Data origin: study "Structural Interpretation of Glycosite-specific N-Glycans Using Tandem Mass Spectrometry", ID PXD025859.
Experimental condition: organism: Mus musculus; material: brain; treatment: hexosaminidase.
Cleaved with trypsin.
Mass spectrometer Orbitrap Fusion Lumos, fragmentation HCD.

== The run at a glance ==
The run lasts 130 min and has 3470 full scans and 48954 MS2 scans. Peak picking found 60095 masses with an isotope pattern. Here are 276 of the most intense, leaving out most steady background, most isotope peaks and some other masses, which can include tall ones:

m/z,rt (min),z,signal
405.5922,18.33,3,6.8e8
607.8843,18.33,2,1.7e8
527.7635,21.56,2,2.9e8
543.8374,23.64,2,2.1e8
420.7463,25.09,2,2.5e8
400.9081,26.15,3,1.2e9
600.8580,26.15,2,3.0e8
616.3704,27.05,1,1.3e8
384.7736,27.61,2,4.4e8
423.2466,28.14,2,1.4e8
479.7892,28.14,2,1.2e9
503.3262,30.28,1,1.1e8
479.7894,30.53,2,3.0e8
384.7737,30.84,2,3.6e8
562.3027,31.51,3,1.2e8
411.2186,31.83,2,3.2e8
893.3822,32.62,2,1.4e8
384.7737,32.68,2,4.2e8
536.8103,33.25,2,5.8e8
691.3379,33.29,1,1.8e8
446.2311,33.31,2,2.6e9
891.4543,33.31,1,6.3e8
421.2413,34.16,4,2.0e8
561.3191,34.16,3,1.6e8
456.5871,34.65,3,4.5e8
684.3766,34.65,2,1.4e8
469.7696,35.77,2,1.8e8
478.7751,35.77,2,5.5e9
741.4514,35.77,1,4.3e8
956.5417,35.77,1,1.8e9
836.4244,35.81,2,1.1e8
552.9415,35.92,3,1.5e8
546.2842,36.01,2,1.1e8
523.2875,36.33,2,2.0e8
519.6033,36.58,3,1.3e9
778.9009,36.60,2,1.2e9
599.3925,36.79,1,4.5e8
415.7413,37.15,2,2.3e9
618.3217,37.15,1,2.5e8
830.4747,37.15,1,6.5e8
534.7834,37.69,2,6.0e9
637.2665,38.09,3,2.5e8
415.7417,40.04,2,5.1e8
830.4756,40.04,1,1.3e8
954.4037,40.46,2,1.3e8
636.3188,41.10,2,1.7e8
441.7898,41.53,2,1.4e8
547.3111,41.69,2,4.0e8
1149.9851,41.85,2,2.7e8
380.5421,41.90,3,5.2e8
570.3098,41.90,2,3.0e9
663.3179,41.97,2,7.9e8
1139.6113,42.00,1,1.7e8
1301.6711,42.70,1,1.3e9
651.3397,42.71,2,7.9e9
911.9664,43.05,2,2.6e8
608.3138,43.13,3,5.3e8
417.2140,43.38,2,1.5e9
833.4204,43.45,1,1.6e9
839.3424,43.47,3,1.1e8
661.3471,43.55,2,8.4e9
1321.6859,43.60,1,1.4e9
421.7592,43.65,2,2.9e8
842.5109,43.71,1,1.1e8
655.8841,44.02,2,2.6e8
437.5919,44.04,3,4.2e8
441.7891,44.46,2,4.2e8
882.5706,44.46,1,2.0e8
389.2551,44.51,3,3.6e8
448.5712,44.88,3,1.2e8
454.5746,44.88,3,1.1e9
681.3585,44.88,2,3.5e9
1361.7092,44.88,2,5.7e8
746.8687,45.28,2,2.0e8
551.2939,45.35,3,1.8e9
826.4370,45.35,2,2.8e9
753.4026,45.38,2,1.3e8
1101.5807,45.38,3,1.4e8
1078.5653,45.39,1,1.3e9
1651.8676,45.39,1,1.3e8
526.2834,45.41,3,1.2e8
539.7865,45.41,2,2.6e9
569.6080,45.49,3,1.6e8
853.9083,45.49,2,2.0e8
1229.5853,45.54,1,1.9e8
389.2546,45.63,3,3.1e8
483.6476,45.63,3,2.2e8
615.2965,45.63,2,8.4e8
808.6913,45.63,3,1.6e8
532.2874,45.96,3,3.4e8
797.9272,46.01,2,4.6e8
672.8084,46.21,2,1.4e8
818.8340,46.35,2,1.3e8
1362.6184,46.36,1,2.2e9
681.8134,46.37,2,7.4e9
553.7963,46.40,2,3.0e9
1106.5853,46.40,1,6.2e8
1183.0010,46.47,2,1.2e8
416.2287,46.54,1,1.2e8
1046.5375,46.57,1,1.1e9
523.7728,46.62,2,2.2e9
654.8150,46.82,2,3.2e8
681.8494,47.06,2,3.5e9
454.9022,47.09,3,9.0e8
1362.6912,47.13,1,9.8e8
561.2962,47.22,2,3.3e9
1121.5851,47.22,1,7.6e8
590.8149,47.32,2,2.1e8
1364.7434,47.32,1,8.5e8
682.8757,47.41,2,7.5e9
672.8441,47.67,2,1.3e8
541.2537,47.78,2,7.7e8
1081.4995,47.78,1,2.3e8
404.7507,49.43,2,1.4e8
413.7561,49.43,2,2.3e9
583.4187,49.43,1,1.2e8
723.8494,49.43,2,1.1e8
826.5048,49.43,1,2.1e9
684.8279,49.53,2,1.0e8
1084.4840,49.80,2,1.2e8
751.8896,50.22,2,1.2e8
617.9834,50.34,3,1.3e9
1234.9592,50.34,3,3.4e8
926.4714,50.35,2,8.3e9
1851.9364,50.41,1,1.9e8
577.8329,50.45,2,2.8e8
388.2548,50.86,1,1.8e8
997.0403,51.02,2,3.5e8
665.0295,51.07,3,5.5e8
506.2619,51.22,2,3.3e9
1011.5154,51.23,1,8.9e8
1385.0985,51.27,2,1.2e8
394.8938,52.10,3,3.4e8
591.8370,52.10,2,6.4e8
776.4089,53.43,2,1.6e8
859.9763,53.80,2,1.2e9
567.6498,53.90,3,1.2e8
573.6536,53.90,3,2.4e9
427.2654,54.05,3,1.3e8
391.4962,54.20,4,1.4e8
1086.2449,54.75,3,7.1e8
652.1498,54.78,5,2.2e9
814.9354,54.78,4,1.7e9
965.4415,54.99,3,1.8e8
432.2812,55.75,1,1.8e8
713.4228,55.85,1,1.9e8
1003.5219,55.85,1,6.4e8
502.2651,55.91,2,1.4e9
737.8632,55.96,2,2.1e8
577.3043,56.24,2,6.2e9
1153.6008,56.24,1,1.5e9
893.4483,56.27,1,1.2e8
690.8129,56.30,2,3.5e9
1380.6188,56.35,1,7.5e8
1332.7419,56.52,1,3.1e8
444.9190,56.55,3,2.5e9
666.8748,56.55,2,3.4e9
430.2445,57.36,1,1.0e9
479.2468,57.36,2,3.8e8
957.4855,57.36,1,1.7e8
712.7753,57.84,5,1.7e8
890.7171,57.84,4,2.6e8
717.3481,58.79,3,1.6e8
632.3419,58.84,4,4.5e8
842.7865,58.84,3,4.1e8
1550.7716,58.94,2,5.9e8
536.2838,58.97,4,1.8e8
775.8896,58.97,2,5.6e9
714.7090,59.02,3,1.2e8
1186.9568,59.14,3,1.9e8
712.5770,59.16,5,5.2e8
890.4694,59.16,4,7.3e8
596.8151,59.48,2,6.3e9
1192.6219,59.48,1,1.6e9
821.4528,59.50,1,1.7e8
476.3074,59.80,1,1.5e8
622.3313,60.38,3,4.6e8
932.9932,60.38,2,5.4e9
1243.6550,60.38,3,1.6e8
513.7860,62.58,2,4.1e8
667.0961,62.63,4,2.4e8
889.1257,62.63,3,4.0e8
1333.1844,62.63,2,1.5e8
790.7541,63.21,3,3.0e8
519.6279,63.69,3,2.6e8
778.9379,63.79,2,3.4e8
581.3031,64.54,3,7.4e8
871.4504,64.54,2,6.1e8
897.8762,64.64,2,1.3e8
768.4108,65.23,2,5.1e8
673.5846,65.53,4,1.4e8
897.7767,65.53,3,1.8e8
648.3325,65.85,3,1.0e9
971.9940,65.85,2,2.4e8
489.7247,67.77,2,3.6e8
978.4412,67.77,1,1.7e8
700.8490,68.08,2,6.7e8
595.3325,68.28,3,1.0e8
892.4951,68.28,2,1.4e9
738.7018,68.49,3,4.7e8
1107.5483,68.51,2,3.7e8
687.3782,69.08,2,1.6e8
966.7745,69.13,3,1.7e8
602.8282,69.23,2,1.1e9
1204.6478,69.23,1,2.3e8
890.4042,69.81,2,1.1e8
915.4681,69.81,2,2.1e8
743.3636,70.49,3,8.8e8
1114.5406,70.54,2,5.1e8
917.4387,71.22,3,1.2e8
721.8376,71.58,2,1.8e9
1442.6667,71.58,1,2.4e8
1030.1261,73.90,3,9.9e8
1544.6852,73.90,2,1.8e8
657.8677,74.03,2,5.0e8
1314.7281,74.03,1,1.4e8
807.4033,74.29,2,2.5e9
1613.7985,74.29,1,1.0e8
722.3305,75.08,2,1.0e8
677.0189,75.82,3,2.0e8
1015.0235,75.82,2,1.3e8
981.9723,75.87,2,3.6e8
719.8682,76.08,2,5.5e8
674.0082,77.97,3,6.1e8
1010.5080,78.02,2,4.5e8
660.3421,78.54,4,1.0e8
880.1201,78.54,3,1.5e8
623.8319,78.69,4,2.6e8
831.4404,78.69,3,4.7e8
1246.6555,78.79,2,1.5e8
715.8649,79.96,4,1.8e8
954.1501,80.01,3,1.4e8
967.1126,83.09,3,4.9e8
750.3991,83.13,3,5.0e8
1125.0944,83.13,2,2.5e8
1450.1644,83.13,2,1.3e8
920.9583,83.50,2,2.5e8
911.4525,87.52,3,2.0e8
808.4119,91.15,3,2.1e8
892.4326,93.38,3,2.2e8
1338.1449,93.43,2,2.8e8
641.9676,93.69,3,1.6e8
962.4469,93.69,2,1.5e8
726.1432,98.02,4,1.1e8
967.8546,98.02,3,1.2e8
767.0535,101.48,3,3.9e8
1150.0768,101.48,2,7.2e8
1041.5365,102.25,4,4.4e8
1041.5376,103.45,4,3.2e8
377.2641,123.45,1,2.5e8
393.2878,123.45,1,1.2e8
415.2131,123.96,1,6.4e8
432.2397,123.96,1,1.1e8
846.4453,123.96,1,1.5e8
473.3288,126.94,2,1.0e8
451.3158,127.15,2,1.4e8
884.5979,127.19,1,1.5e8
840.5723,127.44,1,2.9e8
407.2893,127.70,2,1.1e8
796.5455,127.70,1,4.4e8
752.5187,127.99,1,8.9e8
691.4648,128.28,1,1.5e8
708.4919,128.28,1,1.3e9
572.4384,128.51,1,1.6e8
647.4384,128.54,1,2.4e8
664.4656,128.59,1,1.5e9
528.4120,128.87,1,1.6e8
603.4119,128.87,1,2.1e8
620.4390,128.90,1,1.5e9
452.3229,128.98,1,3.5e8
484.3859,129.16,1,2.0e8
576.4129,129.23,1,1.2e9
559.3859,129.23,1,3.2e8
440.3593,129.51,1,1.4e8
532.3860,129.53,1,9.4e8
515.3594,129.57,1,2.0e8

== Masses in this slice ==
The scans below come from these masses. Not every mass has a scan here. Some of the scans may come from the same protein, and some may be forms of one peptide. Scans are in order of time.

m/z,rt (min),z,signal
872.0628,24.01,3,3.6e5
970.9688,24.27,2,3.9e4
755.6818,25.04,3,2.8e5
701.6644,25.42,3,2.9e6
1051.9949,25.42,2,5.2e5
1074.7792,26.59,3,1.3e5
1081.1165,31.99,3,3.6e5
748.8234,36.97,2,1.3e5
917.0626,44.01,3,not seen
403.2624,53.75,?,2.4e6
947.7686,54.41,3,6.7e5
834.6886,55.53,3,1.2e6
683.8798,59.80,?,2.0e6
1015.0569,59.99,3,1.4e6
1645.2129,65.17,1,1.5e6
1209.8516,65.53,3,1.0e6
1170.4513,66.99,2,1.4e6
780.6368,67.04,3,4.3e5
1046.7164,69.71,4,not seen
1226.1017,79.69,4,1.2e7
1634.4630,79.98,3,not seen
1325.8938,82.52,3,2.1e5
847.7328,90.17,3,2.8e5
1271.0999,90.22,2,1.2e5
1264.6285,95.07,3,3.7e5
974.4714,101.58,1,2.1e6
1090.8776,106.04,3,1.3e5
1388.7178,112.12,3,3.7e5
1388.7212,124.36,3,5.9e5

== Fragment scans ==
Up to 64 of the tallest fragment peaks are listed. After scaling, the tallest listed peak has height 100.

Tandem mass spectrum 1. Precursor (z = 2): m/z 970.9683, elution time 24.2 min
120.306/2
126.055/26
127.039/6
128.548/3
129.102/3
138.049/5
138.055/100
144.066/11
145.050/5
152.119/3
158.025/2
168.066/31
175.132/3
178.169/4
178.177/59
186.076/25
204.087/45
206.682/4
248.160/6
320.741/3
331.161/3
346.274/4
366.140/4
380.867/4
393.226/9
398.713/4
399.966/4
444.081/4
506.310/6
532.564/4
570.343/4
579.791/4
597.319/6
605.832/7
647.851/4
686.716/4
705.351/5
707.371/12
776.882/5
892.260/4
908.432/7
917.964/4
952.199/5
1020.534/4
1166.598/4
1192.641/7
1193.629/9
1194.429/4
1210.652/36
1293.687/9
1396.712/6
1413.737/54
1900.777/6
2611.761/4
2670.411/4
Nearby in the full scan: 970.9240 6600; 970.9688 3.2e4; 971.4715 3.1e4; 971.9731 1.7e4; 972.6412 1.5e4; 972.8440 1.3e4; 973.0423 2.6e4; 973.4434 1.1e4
Proposed sequence: VGVHIN[Glycan:HexNAc2Hex2]NTQTK
Estimated probability: 90%
Explained peaks: 129.10 (a_2); 138.06 (HexNAc fragment oxonium); 144.07 (HexNAc fragment oxonium); 168.07 (HexNAc-2H2O oxonium); 186.08 (HexNAc-H2O oxonium); 204.09 (HexNAc oxonium); 248.16 (y_2); 331.16 (TQT internal); 366.14 (HexHexNAc oxonium); 393.23 (b_4); 506.31 (b_5); 605.83 (Y0++); 705.35 (y_6); 707.37 (Y1++); 1210.65 (Y0); 1413.74 (Y1)

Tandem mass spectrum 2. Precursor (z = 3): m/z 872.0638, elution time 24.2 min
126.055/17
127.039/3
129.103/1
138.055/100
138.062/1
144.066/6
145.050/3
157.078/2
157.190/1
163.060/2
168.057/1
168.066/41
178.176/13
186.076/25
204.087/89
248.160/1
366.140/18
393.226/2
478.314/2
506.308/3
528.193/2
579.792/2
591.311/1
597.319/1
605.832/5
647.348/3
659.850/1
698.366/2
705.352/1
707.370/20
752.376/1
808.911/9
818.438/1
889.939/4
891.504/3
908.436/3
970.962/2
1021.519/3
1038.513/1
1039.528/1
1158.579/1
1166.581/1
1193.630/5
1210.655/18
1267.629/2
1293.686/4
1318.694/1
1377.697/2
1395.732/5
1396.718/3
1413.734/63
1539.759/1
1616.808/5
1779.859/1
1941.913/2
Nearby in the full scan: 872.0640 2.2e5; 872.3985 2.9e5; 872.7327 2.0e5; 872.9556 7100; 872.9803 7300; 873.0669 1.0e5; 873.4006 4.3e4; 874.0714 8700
Proposed sequence: VGVHINNTQTK with an N-glycan of about 1404 Da, composition not settled
Estimated probability: 90%
Explained peaks: 129.10 (a_2); 138.06 (HexNAc fragment oxonium); 144.07 (HexNAc fragment oxonium); 168.07 (HexNAc-2H2O oxonium); 186.08 (HexNAc-H2O oxonium); 204.09 (HexNAc oxonium); 248.16 (y_2); 366.14 (HexHexNAc oxonium); 393.23 (b_4); 478.31 (a_5); 506.31 (b_5); 528.19 (Hex2HexNAc oxonium); 591.31 (y_5); 605.83 (Y0++); 705.35 (y_6); 707.37 (Y1++); 808.91 (Y2++); 818.44 (y_7); 889.94 (Y3++); 970.96 (Y4++); 1210.66 (Y0); 1413.73 (Y1); 1616.81 (Y2)

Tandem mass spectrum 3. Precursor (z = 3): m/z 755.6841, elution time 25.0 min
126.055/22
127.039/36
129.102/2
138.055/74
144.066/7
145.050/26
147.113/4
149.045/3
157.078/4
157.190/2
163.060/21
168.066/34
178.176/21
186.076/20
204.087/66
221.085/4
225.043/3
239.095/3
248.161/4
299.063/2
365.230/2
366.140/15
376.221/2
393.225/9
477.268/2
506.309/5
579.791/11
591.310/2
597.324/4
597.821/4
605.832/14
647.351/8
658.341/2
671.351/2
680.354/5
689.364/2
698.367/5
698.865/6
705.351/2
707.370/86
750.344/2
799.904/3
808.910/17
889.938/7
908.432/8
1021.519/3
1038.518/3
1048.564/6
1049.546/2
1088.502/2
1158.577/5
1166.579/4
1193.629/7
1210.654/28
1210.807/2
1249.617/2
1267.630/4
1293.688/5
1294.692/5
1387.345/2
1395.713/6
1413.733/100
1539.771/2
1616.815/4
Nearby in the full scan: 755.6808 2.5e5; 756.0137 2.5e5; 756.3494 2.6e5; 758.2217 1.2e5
Proposed sequence: VGVHIN[Glycan:HexNAc2Hex4]NTQTK
Estimated probability: 90%
Explained peaks: 129.10 (a_2); 138.06 (HexNAc fragment oxonium); 144.07 (HexNAc fragment oxonium); 147.11 (y_1); 168.07 (HexNAc-2H2O oxonium); 186.08 (HexNAc-H2O oxonium); 204.09 (HexNAc oxonium); 248.16 (y_2); 365.23 (a_4); 366.14 (HexHexNAc oxonium); 376.22 (y_3); 393.23 (b_4); 477.27 (y_4); 506.31 (b_5); 591.31 (y_5); 605.83 (Y0++); 705.35 (y_6); 707.37 (Y1++); 808.91 (Y2++); 889.94 (Y3++); 1210.65 (Y0); 1413.73 (Y1); 1616.82 (Y2)

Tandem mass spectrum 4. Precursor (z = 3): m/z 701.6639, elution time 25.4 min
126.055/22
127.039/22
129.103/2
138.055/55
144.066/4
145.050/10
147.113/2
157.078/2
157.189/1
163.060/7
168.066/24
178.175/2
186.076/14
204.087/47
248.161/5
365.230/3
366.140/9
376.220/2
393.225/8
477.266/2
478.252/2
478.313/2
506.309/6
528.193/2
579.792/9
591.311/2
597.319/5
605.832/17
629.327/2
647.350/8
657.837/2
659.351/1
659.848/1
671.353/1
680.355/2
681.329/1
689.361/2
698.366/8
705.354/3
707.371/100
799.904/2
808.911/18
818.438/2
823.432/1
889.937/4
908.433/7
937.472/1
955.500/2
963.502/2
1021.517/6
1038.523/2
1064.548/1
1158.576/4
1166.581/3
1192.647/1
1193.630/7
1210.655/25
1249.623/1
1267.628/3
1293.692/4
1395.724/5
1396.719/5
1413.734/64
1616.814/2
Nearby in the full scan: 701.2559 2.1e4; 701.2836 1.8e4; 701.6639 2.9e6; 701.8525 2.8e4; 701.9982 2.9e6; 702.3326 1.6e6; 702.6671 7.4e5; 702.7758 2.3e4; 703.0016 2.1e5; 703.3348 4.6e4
Proposed sequence: VGVHIN[Glycan:HexNAc2Hex3]NTQTK
Estimated probability: 90%
Explained peaks: 129.10 (a_2); 138.06 (HexNAc fragment oxonium); 144.07 (HexNAc fragment oxonium); 147.11 (y_1); 168.07 (HexNAc-2H2O oxonium); 186.08 (HexNAc-H2O oxonium); 204.09 (HexNAc oxonium); 248.16 (y_2); 365.23 (a_4); 366.14 (HexHexNAc oxonium); 376.22 (y_3); 393.23 (b_4); 477.27 (y_4); 478.25 (y_8++); 478.31 (a_5); 506.31 (b_5); 528.19 (Hex2HexNAc oxonium); 591.31 (y_5); 605.83 (Y0++); 705.35 (y_6); 707.37 (Y1++); 808.91 (Y2++); 818.44 (y_7); 889.94 (Y3++); 955.50 (y_8); 963.50 (b_9); 1064.55 (b_10); 1210.66 (Y0); 1413.73 (Y1); 1616.81 (Y2)

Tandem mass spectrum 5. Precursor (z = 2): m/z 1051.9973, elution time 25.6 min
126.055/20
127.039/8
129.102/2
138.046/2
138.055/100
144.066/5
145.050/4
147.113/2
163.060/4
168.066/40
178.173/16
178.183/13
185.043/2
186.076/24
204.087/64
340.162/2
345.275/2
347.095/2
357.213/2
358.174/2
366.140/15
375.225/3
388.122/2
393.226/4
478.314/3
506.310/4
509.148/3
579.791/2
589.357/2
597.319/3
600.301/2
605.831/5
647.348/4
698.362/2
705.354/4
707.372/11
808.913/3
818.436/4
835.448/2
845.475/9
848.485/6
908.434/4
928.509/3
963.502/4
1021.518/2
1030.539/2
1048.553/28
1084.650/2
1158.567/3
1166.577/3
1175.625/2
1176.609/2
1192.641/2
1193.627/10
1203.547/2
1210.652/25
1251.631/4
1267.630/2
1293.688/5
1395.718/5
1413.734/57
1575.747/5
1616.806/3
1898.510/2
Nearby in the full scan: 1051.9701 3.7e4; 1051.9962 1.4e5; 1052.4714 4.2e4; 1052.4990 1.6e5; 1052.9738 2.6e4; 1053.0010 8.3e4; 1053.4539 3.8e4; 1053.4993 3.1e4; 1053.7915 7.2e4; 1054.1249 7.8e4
Proposed sequence: VGVHINNTQTK carrying about 892 Da of N-glycan of unsettled composition
Estimated probability: 90%
Explained peaks: 129.10 (a_2); 138.06 (HexNAc fragment oxonium); 144.07 (HexNAc fragment oxonium); 147.11 (y_1); 168.07 (HexNAc-2H2O oxonium); 186.08 (HexNAc-H2O oxonium); 204.09 (HexNAc oxonium); 366.14 (HexHexNAc oxonium); 393.23 (b_4); 478.31 (a_5); 506.31 (b_5); 605.83 (Y0++); 705.35 (y_6); 707.37 (Y1++); 808.91 (Y2++); 818.44 (y_7); 835.45 (b_8); 963.50 (b_9); 1210.65 (Y0); 1413.73 (Y1); 1616.81 (Y2)

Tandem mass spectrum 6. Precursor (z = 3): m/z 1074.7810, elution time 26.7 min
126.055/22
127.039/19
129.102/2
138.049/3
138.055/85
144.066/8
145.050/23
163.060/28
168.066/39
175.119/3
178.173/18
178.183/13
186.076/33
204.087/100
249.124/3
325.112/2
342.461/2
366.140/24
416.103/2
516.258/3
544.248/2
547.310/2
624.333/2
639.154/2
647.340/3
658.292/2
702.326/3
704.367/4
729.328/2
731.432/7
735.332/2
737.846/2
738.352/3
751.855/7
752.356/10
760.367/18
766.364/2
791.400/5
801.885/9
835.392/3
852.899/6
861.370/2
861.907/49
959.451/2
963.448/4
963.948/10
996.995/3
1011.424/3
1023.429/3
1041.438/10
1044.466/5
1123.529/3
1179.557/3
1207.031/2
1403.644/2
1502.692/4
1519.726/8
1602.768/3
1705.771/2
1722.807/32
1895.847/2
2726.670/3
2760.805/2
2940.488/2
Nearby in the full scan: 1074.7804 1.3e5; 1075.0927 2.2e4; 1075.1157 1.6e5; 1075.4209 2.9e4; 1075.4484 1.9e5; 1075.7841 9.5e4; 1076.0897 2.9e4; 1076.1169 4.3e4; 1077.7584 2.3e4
Proposed sequence: TFASHN[Glycan:HexNAc2Hex8]ASGGSSAGLR
Estimated probability: 90%
Explained peaks: 138.06 (HexNAc fragment oxonium); 144.07 (HexNAc fragment oxonium); 168.07 (HexNAc-2H2O oxonium); 175.12 (y_1); 186.08 (HexNAc-H2O oxonium); 204.09 (HexNAc oxonium); 249.12 (b_2); 366.14 (HexHexNAc oxonium); 516.26 (a_5); 544.25 (b_5); 647.34 (y_7); 658.29 (b_6); 704.37 (y_8); 729.33 (b_7); 760.37 (Y0++); 791.40 (y_9); 861.91 (Y1++); 959.45 (y_11-NH3); 963.45 (Y2++); 1044.47 (Y3++); 1519.73 (Y0); 1722.81 (Y1)

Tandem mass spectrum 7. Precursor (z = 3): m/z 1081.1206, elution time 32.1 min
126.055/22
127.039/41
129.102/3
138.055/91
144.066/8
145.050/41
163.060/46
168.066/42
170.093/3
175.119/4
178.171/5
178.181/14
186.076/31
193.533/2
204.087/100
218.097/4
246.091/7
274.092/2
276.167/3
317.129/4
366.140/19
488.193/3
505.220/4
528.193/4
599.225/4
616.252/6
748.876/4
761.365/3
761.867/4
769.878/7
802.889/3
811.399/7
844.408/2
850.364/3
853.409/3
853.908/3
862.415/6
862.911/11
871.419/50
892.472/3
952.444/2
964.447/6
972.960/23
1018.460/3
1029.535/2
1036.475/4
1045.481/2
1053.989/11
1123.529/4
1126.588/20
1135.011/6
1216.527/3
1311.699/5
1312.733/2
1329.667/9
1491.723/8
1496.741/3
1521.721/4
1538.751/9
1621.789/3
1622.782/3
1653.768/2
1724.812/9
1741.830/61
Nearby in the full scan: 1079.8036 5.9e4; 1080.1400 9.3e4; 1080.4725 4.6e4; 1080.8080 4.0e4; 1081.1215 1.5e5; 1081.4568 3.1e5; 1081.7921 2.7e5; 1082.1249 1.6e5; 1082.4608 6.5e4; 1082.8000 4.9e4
Proposed sequence: NMANGQPHSVN[Glycan:HexNAc2Hex8]ITR
Estimated probability: 90%
Explained peaks: 138.06 (HexNAc fragment oxonium); 144.07 (HexNAc fragment oxonium); 168.07 (HexNAc-2H2O oxonium); 175.12 (y_1); 186.08 (HexNAc-H2O oxonium); 204.09 (HexNAc oxonium); 218.10 (a_2); 246.09 (b_2); 276.17 (y_2); 317.13 (b_3); 366.14 (HexHexNAc oxonium); 488.19 (b_5); 528.19 (Hex2HexNAc oxonium); 599.23 (b_6-NH3); 616.25 (b_6); 769.88 (Y0++); 850.36 (b_8); 871.42 (Y1++); 972.96 (Y2++); 1018.46 (b_10-H2O); 1053.99 (Y3++); 1135.01 (Y4++); 1538.75 (Y0); 1741.83 (Y1)

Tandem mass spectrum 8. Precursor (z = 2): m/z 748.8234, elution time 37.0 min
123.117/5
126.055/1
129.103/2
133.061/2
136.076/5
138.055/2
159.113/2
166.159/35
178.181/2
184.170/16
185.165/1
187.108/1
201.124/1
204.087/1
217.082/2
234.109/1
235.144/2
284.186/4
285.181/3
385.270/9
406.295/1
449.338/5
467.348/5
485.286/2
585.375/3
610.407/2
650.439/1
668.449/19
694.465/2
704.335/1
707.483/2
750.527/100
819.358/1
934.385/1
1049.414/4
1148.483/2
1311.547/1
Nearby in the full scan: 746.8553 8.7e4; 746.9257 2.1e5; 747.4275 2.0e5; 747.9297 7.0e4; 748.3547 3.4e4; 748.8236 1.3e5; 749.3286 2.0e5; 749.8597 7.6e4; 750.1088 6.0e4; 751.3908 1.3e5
Proposed sequence: EVYSHVTC[Carbamidomethyl]ATDTN
Estimated probability: 70%
Competing matches: something else (confidence 30%)
Explained peaks: 133.06 (y_1); 136.08 (imm(Y)); 201.12 (a_2); 217.08 (y_2-NH3); 234.11 (y_2); 1148.48 (b_10)

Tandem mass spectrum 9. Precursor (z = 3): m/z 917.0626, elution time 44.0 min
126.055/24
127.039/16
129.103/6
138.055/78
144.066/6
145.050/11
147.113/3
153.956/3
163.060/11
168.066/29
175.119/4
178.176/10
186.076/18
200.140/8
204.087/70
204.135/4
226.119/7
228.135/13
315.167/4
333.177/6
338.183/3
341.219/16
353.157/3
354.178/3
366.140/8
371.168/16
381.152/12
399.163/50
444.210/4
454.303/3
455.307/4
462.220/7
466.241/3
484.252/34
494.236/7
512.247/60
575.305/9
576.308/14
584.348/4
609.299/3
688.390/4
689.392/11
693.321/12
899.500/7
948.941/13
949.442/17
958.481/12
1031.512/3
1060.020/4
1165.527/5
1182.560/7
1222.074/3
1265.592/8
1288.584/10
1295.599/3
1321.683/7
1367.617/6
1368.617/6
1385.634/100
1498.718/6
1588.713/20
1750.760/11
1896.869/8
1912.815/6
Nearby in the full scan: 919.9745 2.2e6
Proposed sequence: none found

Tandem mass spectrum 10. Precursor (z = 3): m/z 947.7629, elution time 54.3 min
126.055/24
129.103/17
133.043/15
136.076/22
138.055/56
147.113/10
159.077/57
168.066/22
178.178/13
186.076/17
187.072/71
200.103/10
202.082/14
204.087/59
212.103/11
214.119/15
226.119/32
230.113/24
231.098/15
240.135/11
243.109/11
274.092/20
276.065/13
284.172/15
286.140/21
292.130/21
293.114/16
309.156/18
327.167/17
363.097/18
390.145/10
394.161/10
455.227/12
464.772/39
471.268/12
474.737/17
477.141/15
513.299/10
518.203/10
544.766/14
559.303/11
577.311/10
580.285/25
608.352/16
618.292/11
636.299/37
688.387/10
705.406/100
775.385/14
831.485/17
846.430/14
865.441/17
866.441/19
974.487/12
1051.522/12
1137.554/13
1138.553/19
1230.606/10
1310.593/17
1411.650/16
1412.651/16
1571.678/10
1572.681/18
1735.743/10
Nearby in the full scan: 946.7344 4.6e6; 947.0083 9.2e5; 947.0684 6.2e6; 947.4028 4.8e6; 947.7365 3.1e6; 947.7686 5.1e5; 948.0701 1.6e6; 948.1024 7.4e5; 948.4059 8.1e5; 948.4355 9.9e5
Proposed sequence: NPHVQQAAQNAAM[Oxidation]GAAQGAMNQPQTQY
Estimated probability: 50%
Competing matches: NPHVQQAAQNAAMGAAQGAM[Oxidation]NQPQTQY (confidence 40%)
The doubt is over which residue is modified.
Explained peaks for the first candidate: 136.08 (imm(Y)); 212.10 (b_2); 292.13 (y_2-H2O); 293.11 (y_2-NH3); 394.16 (y_3-NH3); 544.77 (b_10++); 580.29 (b_11++); 618.29 (y_5-H2O); 636.30 (y_5); 775.39 (b_7); 846.43 (b_8); 974.49 (b_9); 1230.61 (b_12); 1735.74 (y_17-H2O)

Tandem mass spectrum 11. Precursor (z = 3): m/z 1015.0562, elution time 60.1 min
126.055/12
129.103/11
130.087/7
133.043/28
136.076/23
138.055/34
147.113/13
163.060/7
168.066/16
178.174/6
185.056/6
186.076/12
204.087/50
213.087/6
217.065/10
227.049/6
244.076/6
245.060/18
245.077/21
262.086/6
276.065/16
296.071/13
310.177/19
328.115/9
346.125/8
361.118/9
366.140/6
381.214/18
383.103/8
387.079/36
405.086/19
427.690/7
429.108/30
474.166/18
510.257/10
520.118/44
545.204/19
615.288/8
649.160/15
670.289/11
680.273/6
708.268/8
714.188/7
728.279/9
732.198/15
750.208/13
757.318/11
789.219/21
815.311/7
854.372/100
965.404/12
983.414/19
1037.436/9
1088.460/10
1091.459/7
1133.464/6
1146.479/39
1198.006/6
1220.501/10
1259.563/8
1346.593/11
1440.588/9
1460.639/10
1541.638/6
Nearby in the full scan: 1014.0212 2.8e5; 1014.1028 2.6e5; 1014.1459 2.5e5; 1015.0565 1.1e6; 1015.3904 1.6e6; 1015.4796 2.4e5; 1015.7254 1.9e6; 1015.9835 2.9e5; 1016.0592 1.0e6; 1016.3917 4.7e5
Proposed sequence: C[Pyro-carbamidomethyl]TC[Carbamidomethyl]DETGYSGATC[Carbamidomethyl]HNSIYEPSC[Carbamidomethyl]EAYK
Estimated probability: 75%
Competing matches: something else (confidence 25%)
Explained peaks: 129.10 (y_1-H2O); 130.09 (y_1-NH3); 133.04 (imm(C(cam))); 136.08 (imm(Y)); 147.11 (y_1); 217.07 (a_2); 227.05 (b_2-H2O); 244.08 (TC[Carbamidomethyl]-H2O internal); 245.06 (b_2); 245.08 (DE internal); 262.09 (TC[Carbamidomethyl] internal); 276.07 (C[Carbamidomethyl]D internal); 310.18 (y_2); 328.12 (DET-H2O internal); 346.13 (DET internal); 361.12 (C[Carbamidomethyl]EA internal); 381.21 (y_3); 387.08 (b_3-H2O); 427.69 (y_7++); 474.17 (EPSC[Carbamidomethyl] internal); 510.26 (y_4); 520.12 (b_4); 545.20 (PSC[Carbamidomethyl]EA internal); 649.16 (b_5); 670.29 (y_5); 708.27 (PSC[Carbamidomethyl]EAY internal); 732.20 (b_6-H2O); 750.21 (b_6); 757.32 (y_6); 789.22 (b_7-H2O); 854.37 (y_7); 965.40 (y_16++); 983.41 (y_8); 1037.44 (y_18++); 1146.48 (y_9); 1198.01 (y_21++); 1259.56 (y_10); 1346.59 (y_11); 1460.64 (y_12)

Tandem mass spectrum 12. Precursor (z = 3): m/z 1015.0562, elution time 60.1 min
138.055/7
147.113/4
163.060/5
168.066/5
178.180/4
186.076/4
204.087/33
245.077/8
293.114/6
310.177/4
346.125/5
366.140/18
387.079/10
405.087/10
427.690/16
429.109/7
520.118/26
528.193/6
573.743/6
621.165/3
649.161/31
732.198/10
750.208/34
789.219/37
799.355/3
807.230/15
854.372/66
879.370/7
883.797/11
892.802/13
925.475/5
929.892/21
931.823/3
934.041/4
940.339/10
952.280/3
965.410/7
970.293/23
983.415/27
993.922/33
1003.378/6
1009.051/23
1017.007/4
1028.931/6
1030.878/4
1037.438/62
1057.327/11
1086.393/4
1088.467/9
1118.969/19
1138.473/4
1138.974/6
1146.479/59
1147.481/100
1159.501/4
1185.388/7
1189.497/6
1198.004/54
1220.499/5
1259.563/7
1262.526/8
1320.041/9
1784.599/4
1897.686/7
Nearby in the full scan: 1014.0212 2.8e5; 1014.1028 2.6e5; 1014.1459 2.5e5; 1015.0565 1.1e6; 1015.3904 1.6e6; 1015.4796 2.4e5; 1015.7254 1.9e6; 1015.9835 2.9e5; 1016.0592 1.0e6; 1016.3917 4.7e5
Proposed sequence: C[Pyro-carbamidomethyl]TC[Carbamidomethyl]DETGYSGATC[Carbamidomethyl]HNSIYEPSC[Carbamidomethyl]EAYK
Estimated probability: 75%
Competing matches: something else (confidence 25%)
Explained peaks: 147.11 (y_1); 245.08 (DE internal); 293.11 (YE internal); 310.18 (y_2); 346.13 (DET internal); 387.08 (b_3-H2O); 405.09 (b_3); 427.69 (y_7++); 520.12 (b_4); 573.74 (y_9++); 621.17 (a_5); 649.16 (b_5); 732.20 (b_6-H2O); 750.21 (b_6); 789.22 (b_7-H2O); 799.36 (y_13++); 807.23 (b_7); 854.37 (y_7); 879.37 (y_14++); 883.80 (b_16-H2O++); 892.80 (b_16++); 929.89 (y_15++); 940.34 (b_17-H2O++); 952.28 (b_8-H2O); 965.41 (y_16++); 970.29 (b_8); 983.42 (y_8); 993.92 (y_17++); 1009.05 (precursor-H2O+++); 1028.93 (y_18-NH3++); 1030.88 (b_18++); 1037.44 (y_18++); 1057.33 (b_9); 1086.39 (b_19-H2O++); 1118.97 (y_19++); 1138.47 (y_20-H2O++); 1138.97 (y_20-NH3++); 1146.48 (y_9); 1147.48 (y_20++); 1185.39 (b_11); 1189.50 (y_21-NH3++); 1198.00 (y_21++); 1259.56 (y_10); 1262.53 (y_22++); 1320.04 (y_23++); 1784.60 (b_16); 1897.69 (b_17)

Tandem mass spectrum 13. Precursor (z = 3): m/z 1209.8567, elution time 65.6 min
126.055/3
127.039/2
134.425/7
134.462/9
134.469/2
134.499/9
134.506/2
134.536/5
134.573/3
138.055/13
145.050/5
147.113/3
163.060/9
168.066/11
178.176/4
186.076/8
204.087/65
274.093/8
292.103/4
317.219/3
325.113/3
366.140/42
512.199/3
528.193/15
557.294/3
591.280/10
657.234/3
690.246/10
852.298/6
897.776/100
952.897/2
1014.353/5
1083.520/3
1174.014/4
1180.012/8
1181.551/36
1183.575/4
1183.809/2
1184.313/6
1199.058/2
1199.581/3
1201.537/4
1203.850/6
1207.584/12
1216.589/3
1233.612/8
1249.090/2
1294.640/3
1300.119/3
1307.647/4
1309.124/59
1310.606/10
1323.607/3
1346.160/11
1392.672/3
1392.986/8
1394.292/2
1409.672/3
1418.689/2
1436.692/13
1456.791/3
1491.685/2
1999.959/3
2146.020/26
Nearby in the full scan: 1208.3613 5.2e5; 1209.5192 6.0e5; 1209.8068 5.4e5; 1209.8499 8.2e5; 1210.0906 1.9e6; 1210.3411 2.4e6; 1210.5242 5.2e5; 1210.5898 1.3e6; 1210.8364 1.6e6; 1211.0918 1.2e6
Proposed sequence: not identified

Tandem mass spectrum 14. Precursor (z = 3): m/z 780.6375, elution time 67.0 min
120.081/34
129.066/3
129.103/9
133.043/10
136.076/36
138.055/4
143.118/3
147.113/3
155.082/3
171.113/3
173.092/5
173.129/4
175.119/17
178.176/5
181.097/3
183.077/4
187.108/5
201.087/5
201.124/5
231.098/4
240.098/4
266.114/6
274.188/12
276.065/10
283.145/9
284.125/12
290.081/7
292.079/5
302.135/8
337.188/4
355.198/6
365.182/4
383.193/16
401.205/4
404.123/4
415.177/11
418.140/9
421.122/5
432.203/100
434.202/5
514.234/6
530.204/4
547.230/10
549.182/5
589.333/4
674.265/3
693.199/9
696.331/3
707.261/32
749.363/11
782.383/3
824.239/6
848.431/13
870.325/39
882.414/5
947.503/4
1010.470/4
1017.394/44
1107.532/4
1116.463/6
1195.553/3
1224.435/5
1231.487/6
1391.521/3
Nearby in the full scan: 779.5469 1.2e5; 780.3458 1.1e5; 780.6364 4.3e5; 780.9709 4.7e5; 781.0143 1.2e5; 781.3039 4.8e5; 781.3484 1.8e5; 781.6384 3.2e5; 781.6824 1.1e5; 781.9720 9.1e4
Proposed sequence: EATVMC[Carbamidomethyl]EQC[Carbamidomethyl]DVFYC[Carbamidomethyl]DPC[Carbamidomethyl]R
Estimated probability: 99%
Explained peaks: 120.08 (imm(F)); 133.04 (imm(C(cam))); 136.08 (imm(Y)); 173.09 (a_2); 173.13 (TV-CO internal); 175.12 (y_1); 183.08 (b_2-H2O); 201.09 (b_2); 201.12 (TV internal); 276.07 (C[Carbamidomethyl]D internal); 284.13 (b_3-H2O); 290.08 (C[Carbamidomethyl]E internal); 292.08 (MC[Carbamidomethyl] internal); 302.14 (b_3); 383.19 (b_4-H2O); 401.21 (b_4); 404.12 (QC[Carbamidomethyl]D internal); 415.18 (y_3-NH3); 418.14 (C[Carbamidomethyl]EQ internal); 421.12 (MC[Carbamidomethyl]E internal); 432.20 (y_3); 514.23 (b_5-H2O); 530.20 (y_4-NH3); 547.23 (y_4); 549.18 (MC[Carbamidomethyl]EQ internal); 674.27 (b_6-H2O); 707.26 (y_5); 870.33 (y_6); 1017.39 (y_7); 1116.46 (y_8); 1224.44 (b_10); 1231.49 (y_9); 1391.52 (y_10)

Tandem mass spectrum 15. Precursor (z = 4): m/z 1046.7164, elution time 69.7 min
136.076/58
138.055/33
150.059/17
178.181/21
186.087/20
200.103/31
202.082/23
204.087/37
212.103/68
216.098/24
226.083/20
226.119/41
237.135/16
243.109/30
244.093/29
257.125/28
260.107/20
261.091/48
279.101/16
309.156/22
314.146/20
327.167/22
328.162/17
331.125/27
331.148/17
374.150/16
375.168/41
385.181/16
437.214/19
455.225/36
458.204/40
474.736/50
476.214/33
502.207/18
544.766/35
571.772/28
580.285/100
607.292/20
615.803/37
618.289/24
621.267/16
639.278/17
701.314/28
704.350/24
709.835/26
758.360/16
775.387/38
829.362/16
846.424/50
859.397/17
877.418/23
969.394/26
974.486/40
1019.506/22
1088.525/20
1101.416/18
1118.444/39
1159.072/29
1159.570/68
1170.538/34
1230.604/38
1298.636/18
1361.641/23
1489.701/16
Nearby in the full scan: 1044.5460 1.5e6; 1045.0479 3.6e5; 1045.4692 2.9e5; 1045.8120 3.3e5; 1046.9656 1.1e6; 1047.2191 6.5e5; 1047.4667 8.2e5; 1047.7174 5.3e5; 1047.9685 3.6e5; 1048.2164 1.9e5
Proposed sequence: NPHVQQAAQNAAMGAAQGAMNQPQTQYSATPNYTYSNEM
Estimated probability: 90%
Explained peaks: 136.08 (imm(Y)); 150.06 (y_1); 186.09 (NA internal); 200.10 (QA internal); 202.08 (SN internal); 212.10 (b_2); 216.10 (NE-CO internal); 226.08 (NE-H2O internal); 226.12 (QP internal); 237.14 (HV internal); 243.11 (QN internal); 244.09 (NE internal); 257.13 (QQ internal); 260.11 (AMG internal); 261.09 (y_2-H2O); 279.10 (y_2); 309.16 (PQT-H2O internal); 314.15 (AQN internal); 327.17 (PQT internal); 328.16 (QQA internal); 331.13 (SNE internal); 331.15 (b_3-H2O); 374.15 (MNQ internal); 375.17 (PNY internal); 385.18 (AAQN internal); 455.23 (QPQT internal); 476.21 (TPNY internal); 544.77 (b_10++); 571.77 (b_11-NH3++); 580.29 (b_11++); 607.29 (b_12-NH3++); 615.80 (b_12++); 618.29 (PQTQY internal); 639.28 (PNYTY internal); 704.35 (b_6); 709.84 (b_14++); 758.36 (b_7-NH3); 775.39 (b_7); 846.42 (b_8); 974.49 (b_9); 1088.53 (b_10); 1101.42 (y_9-NH3); 1118.44 (y_9); 1159.57 (b_11); 1230.60 (b_12); 1361.64 (b_13); 1489.70 (b_15)

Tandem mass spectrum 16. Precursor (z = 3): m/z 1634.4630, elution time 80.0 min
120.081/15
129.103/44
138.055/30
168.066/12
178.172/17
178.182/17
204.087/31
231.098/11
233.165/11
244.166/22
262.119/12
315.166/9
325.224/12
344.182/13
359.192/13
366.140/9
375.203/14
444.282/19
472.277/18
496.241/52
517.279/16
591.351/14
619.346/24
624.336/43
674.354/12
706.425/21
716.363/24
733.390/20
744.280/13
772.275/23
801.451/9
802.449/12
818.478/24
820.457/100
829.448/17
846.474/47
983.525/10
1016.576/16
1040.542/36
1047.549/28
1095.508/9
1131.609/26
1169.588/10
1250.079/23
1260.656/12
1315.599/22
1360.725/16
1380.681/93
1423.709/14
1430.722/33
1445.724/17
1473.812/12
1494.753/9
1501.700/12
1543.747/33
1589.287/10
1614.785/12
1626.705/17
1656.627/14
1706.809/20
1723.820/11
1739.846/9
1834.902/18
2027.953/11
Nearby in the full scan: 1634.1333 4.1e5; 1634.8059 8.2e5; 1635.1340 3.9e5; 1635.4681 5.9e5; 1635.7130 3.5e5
Proposed sequence: QEFEFWYPVDLRVSGKDLVPNHLSYYLYNHVAMWPEQSDK at M+1
Estimated probability: 20%
Competing matches: QVSIQEGPLYRTEGSHITIWC[Carbamidomethyl]NVSGFQGPSEQNFQWSVYM[Oxidation]PK (confidence 10%); something else (confidence 70%)
The fragments do not clearly separate these candidates.
Explained peaks for the first candidate: 120.08 (imm(F)); 129.10 (y_1-H2O); 1260.66 (b_21++); 1543.75 (y_26-H2O++); 1723.82 (y_29++)

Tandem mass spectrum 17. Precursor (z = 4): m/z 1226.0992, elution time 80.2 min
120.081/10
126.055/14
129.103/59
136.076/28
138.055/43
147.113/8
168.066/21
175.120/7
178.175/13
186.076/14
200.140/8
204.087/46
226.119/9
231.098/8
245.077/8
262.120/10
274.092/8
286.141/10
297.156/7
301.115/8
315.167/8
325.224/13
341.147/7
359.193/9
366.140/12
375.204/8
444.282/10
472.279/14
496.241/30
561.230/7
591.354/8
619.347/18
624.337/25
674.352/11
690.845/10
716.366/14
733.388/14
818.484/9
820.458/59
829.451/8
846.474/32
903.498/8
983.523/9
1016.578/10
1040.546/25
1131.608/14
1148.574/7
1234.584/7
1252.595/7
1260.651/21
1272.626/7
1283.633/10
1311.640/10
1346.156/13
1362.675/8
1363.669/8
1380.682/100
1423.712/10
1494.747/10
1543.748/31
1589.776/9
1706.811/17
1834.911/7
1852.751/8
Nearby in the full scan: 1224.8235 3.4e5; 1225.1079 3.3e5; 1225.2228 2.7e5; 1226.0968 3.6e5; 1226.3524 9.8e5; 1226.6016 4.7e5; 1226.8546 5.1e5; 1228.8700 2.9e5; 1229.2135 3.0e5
Proposed sequence: unknown

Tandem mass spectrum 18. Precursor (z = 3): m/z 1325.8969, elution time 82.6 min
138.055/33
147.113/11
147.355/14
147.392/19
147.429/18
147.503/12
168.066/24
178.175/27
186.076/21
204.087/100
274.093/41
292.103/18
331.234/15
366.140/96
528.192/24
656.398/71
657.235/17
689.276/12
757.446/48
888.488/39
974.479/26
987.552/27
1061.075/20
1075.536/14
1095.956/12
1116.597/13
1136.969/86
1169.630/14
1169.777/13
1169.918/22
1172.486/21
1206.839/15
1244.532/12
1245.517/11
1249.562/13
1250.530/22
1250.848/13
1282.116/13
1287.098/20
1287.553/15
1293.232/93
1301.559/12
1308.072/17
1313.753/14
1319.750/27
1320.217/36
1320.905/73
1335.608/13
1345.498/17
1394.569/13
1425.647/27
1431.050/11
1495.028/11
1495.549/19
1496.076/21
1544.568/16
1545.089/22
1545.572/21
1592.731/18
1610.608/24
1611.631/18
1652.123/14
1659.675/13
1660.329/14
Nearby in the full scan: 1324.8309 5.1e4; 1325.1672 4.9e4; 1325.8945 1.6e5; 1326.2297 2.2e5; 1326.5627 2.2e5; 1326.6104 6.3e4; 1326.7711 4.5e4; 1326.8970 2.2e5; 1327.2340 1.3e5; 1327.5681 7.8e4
Proposed sequence: IDEPNTPYHNMIGDDEDAYSDS[Phospho]EGNEVMTPDILAK
Estimated probability: 55%
Competing matches: IDEPNTPYHNMIGDDEDAYS[Phospho]DSEGNEVMTPDILAK (confidence 25%); IDEPNT[Phospho]PYHNMIGDDEDAYSDSEGNEVMTPDILAK (confidence 5%); something else (confidence 15%)
The doubt is over which residue is modified.
Explained peaks for the first candidate: 147.11 (y_1); 331.23 (y_3); 656.40 (y_6); 757.45 (y_7); 888.49 (y_8); 987.55 (y_9); 1095.96 (b_19++); 1116.60 (y_10); 1206.84 (y_32+++); 1293.23 (precursor-H3PO4+++); 1320.22 (precursor-NH3+++); 1425.65 (b_12); 1611.63 (b_29-H3PO4++); 1652.12 (b_29-NH3++)

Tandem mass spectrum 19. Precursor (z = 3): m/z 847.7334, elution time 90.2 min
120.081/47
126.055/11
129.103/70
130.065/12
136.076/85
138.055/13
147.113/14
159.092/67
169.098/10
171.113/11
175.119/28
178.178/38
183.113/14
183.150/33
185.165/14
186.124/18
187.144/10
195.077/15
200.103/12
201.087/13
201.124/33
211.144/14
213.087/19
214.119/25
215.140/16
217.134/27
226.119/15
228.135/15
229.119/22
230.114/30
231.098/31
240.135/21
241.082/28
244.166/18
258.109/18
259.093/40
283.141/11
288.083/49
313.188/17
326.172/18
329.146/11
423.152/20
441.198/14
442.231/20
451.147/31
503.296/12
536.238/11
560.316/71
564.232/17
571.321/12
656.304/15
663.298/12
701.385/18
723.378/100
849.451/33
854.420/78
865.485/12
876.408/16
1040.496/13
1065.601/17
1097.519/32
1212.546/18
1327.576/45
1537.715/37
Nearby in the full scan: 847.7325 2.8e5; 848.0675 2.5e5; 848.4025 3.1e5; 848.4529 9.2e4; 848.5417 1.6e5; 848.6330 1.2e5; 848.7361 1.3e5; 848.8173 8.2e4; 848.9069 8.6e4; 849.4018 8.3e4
Proposed sequence: DGDYIVNVQPIDDGWMYGTVQR
Estimated probability: 99%
Explained peaks: 136.08 (imm(Y)); 159.09 (imm(W)); 175.12 (y_1); 183.11 (TV-H2O internal); 183.15 (PI-CO internal); 186.12 (VN-CO internal); 201.12 (TV internal); 211.14 (PI internal); 214.12 (VN internal); 226.12 (QP internal); 228.14 (VQ internal); 229.12 (ID internal); 288.08 (b_3); 313.19 (VNV internal); 326.17 (PID internal); 423.15 (a_4); 441.20 (PIDD internal); 451.15 (b_4); 503.30 (y_4); 536.24 (a_5); 560.32 (y_5); 564.23 (b_5); 663.30 (b_6); 723.38 (y_6); 854.42 (y_7); 876.41 (b_8); 1040.50 (y_8); 1097.52 (y_9); 1212.55 (y_10); 1327.58 (y_11); 1537.72 (y_13)

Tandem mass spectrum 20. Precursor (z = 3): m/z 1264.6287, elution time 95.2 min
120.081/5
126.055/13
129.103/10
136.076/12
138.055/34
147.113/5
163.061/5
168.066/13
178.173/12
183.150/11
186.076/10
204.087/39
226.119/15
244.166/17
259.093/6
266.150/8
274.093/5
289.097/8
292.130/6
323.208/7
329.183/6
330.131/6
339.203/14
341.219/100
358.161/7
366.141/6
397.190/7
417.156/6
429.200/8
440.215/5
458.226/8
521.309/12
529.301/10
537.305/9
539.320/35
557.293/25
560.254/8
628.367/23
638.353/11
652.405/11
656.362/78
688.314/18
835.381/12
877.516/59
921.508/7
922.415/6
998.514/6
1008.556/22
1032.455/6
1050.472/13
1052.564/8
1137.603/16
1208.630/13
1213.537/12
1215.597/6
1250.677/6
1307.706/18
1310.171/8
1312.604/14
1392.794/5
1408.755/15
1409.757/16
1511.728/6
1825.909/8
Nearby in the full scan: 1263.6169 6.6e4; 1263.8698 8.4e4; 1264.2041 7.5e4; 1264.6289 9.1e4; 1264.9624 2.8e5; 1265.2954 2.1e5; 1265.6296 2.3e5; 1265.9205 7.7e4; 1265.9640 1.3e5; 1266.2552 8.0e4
Proposed sequence: KAEEVVPPAMYQFSQYVC[Carbamidomethyl]QQTGLEMPQLPTPPK
Estimated probability: 99%
Explained peaks: 120.08 (imm(F)); 129.10 (y_1-H2O); 136.08 (imm(Y)); 147.11 (y_1); 226.12 (PQ internal); 244.17 (y_2); 259.09 (EE internal); 266.15 (PPA internal); 289.10 (C[Carbamidomethyl]Q internal); 292.13 (YQ internal); 323.21 (y_3-H2O); 329.18 (b_3); 330.13 (AEE internal); 339.20 (PQL internal); 341.22 (y_3); 358.16 (EEV internal); 397.19 (PPAM internal); 417.16 (C[Carbamidomethyl]QQ internal); 429.20 (AEEV internal); 440.22 (b_4-H2O); 458.23 (b_4); 521.31 (y_5-H2O); 529.30 (a_5); 537.31 (PQLPT internal); 539.32 (y_5); 557.29 (b_5); 560.25 (PPAMY internal); 628.37 (a_6); 638.35 (b_6-H2O); 652.41 (y_6); 656.36 (b_6); 688.31 (PPAMYQ internal); 877.52 (y_8); 921.51 (b_9); 1008.56 (y_9); 1137.60 (y_10); 1250.68 (y_11); 1307.71 (y_12); 1408.76 (y_13); 1409.76 (y_13 13C)

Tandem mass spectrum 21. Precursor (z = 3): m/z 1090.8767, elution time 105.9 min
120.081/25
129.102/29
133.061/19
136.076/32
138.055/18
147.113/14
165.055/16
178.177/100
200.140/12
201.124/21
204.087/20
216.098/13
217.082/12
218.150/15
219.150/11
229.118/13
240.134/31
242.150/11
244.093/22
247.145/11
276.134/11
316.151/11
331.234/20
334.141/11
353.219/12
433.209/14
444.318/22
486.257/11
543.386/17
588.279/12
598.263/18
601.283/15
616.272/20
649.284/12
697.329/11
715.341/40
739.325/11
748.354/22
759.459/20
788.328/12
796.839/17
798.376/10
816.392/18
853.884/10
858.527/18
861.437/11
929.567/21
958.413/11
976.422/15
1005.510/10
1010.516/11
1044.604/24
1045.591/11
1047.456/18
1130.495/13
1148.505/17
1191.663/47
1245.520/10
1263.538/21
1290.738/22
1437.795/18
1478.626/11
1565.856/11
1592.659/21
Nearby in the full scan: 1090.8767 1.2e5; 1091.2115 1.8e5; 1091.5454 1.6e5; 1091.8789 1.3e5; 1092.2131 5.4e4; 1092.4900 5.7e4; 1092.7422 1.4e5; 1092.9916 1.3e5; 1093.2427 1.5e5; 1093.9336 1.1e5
Proposed sequence: EVYSHVTC[Carbamidomethyl]ATDTNNIQFVFDAVTDVIIAK
Estimated probability: 99%
Explained peaks: 120.08 (imm(F)); 129.10 (y_1-H2O); 136.08 (imm(Y)); 147.11 (y_1); 200.14 (y_2-H2O); 201.12 (a_2); 216.10 (TN internal); 217.08 (TD internal); 218.15 (y_2); 219.15 (FV-CO internal); 229.12 (b_2); 242.15 (IQ internal); 247.15 (FV internal); 276.13 (QF internal); 316.15 (VTD internal); 331.23 (y_3); 334.14 (FDA internal); 433.21 (VFDA internal); 444.32 (y_4); 543.39 (y_5); 588.28 (a_5); 598.26 (b_5-H2O); 616.27 (b_5); 697.33 (b_6-H2O); 715.34 (b_6); 759.46 (y_7); 788.33 (b_14-NH3++); 796.84 (b_14++); 798.38 (b_7-H2O); 816.39 (b_7); 858.53 (y_8); 929.57 (y_9); 958.41 (b_8-H2O); 976.42 (b_8); 1044.60 (y_10); 1047.46 (b_9); 1130.50 (b_10-H2O); 1148.51 (b_10); 1191.66 (y_11); 1245.52 (b_11-H2O); 1263.54 (b_11); 1290.74 (y_12); 1437.80 (y_13); 1478.63 (b_13); 1565.86 (y_14); 1592.66 (b_14)

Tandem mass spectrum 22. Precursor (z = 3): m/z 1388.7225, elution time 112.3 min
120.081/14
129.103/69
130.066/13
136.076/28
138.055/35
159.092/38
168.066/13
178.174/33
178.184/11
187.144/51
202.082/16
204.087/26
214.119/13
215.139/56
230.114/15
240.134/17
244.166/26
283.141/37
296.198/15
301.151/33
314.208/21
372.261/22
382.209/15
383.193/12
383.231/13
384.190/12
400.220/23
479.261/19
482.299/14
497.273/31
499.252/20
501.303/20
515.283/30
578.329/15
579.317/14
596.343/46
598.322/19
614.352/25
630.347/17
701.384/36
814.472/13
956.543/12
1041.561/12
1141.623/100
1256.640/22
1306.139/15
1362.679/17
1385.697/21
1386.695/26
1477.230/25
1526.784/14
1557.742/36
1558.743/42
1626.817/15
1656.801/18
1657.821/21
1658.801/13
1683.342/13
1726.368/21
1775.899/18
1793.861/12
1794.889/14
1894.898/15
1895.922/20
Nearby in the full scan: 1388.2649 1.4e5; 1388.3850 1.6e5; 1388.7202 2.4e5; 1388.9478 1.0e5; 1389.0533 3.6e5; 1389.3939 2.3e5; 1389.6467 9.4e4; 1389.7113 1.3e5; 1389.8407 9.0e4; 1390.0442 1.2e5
Proposed sequence: TLKRPTVLEPIPM[Oxidation]EAASSASSTREGQSWQPGAVATLPQR
Estimated probability: 60%
Competing matches: something else (confidence 40%)
Explained peaks: 159.09 (imm(W)); 187.14 (a_2); 215.14 (b_2); 482.30 (b_4-NH3); 596.34 (y_5-H2O); 614.35 (y_5); 1626.82 (b_30++); 1775.90 (b_34++)
Likely interfering peptide: TLVNSVVAQEAVTQIVEVGTMVTHVGDENGQAAIAEEKPK [z=3] - 244.17 (y_2); 314.21 (b_3); 372.26 (y_3); 501.30 (y_4); 515.28 (b_5); 630.35 (y_5); 701.38 (y_6); 814.47 (y_7); 956.54 (y_9); 1041.56 (b_10); 1141.62 (y_11)

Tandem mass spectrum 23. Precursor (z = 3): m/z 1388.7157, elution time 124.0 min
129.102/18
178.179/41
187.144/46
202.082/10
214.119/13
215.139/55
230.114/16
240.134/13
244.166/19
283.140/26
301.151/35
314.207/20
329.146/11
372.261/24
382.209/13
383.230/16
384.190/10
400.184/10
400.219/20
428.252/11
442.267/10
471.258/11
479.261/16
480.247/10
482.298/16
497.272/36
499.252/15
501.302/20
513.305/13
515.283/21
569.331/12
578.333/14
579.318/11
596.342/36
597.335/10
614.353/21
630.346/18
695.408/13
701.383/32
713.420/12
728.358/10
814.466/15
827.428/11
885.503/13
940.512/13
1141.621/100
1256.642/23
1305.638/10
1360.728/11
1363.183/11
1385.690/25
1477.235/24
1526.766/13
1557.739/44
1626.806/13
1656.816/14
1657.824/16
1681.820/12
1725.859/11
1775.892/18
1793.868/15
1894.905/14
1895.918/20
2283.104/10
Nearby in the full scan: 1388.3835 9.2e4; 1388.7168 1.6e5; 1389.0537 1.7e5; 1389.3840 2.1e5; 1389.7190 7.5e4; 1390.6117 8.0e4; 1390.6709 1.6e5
Proposed sequence: TLKRPTVLEPIPM[Oxidation]EAASSASSTREGQSWQPGAVATLPQR
Estimated probability: 55%
Competing matches: something else (confidence 45%)
Explained peaks: 187.14 (a_2); 215.14 (b_2); 230.11 (AAS internal); 314.21 (TVL internal); 400.22 (y_3); 428.25 (y_8++); 482.30 (b_4-NH3); 513.31 (y_4); 569.33 (y_11++); 596.34 (y_5-H2O); 597.34 (y_5-NH3); 614.35 (y_5); 1626.81 (b_30++); 1681.82 (b_32-H2O++); 1725.86 (y_33-NH3++); 1775.89 (b_34++)

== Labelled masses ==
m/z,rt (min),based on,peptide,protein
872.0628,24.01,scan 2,VGVHINNTQTK plus an N-glycan near 1404 Da; its composition is open,Cntnap2
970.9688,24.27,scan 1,VGVHIN[Glycan:HexNAc2Hex2]NTQTK,Cntnap2
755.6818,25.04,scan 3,VGVHIN[Glycan:HexNAc2Hex4]NTQTK,Cntnap2
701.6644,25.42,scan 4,VGVHIN[Glycan:HexNAc2Hex3]NTQTK,Cntnap2
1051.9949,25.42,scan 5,"VGVHINNTQTK with an N-glycan of about 892 Da, composition not settled",Cntnap2
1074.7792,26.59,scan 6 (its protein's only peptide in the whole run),TFASHN[Glycan:HexNAc2Hex8]ASGGSSAGLR,Uncharacterized protein C11orf87 homolog (Q32M26) (rests on one peptide)
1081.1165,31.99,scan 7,NMANGQPHSVN[Glycan:HexNAc2Hex8]ITR,Cntnap2
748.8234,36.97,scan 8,EVYSHVTC[Carbamidomethyl]ATDTN (uncertain),"a variant or close relative of Gnao1, if the peptide is right"
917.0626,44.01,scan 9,unknown,-
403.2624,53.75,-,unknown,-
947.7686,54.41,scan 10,NPHVQQAAQNAAM[Oxidation]GAAQGAMNQPQTQY (site uncertain),Scamp5
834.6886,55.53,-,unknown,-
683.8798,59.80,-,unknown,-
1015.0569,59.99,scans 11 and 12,C[Pyro-carbamidomethyl]TC[Carbamidomethyl]DETGYSGATC[Carbamidomethyl]HNSIYEPSC[Carbamidomethyl]EAYK (uncertain),"Cntnap2, if the peptide is right"
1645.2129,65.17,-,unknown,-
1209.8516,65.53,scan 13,unknown,-
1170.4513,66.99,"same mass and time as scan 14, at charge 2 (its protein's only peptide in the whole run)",EATVMC[Carbamidomethyl]EQC[Carbamidomethyl]DVFYC[Carbamidomethyl]DPC[Carbamidomethyl]R,Trim9 (rests on one peptide)
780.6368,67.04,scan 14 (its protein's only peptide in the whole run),EATVMC[Carbamidomethyl]EQC[Carbamidomethyl]DVFYC[Carbamidomethyl]DPC[Carbamidomethyl]R,Trim9 (rests on one peptide)
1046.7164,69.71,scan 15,NPHVQQAAQNAAMGAAQGAMNQPQTQYSATPNYTYSNEM,Scamp5
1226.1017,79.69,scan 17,unknown,-
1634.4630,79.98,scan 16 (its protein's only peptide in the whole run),QEFEFWYPVDLRVSGKDLVPNHLSYYLYNHVAMWPEQSDK at M+1 (only a guess),"LARS1, if the peptide is right (rests on one peptide)"
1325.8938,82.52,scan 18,IDEPNTPYHNMIGDDEDAYSDS[Phospho]EGNEVMTPDILAK (site uncertain),Ppp1r2
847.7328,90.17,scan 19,DGDYIVNVQPIDDGWMYGTVQR,Nebl
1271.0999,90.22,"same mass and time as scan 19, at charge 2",DGDYIVNVQPIDDGWMYGTVQR,Nebl
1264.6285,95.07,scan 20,KAEEVVPPAMYQFSQYVC[Carbamidomethyl]QQTGLEMPQLPTPPK,Micos13
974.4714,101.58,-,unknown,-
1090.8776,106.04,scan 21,EVYSHVTC[Carbamidomethyl]ATDTNNIQFVFDAVTDVIIAK,a variant or close relative of Gnao1
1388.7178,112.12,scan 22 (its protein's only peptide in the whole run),TLKRPTVLEPIPM[Oxidation]EAASSASSTREGQSWQPGAVATLPQR (uncertain),"DSCAM, if the peptide is right (rests on one peptide)"
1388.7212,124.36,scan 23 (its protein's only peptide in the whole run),TLKRPTVLEPIPM[Oxidation]EAASSASSTREGQSWQPGAVATLPQR (uncertain),"DSCAM, if the peptide is right (rests on one peptide)"

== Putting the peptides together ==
- Scans 1, 2, 3, 4, 5 and 7: 2 peptides of Contactin-associated protein-like 2 (Cntnap2, Q9CPW0). These scans cover residues 431-441 and 1107-1120 of its 1332 residues. Scans 11 and 12 may belong here too.
- Scans 10 and 15: 2 peptides of Secretory carrier-associated membrane protein 5 (Scamp5, Q9JKD3). These scans cover residues 197-235 of its 235 residues.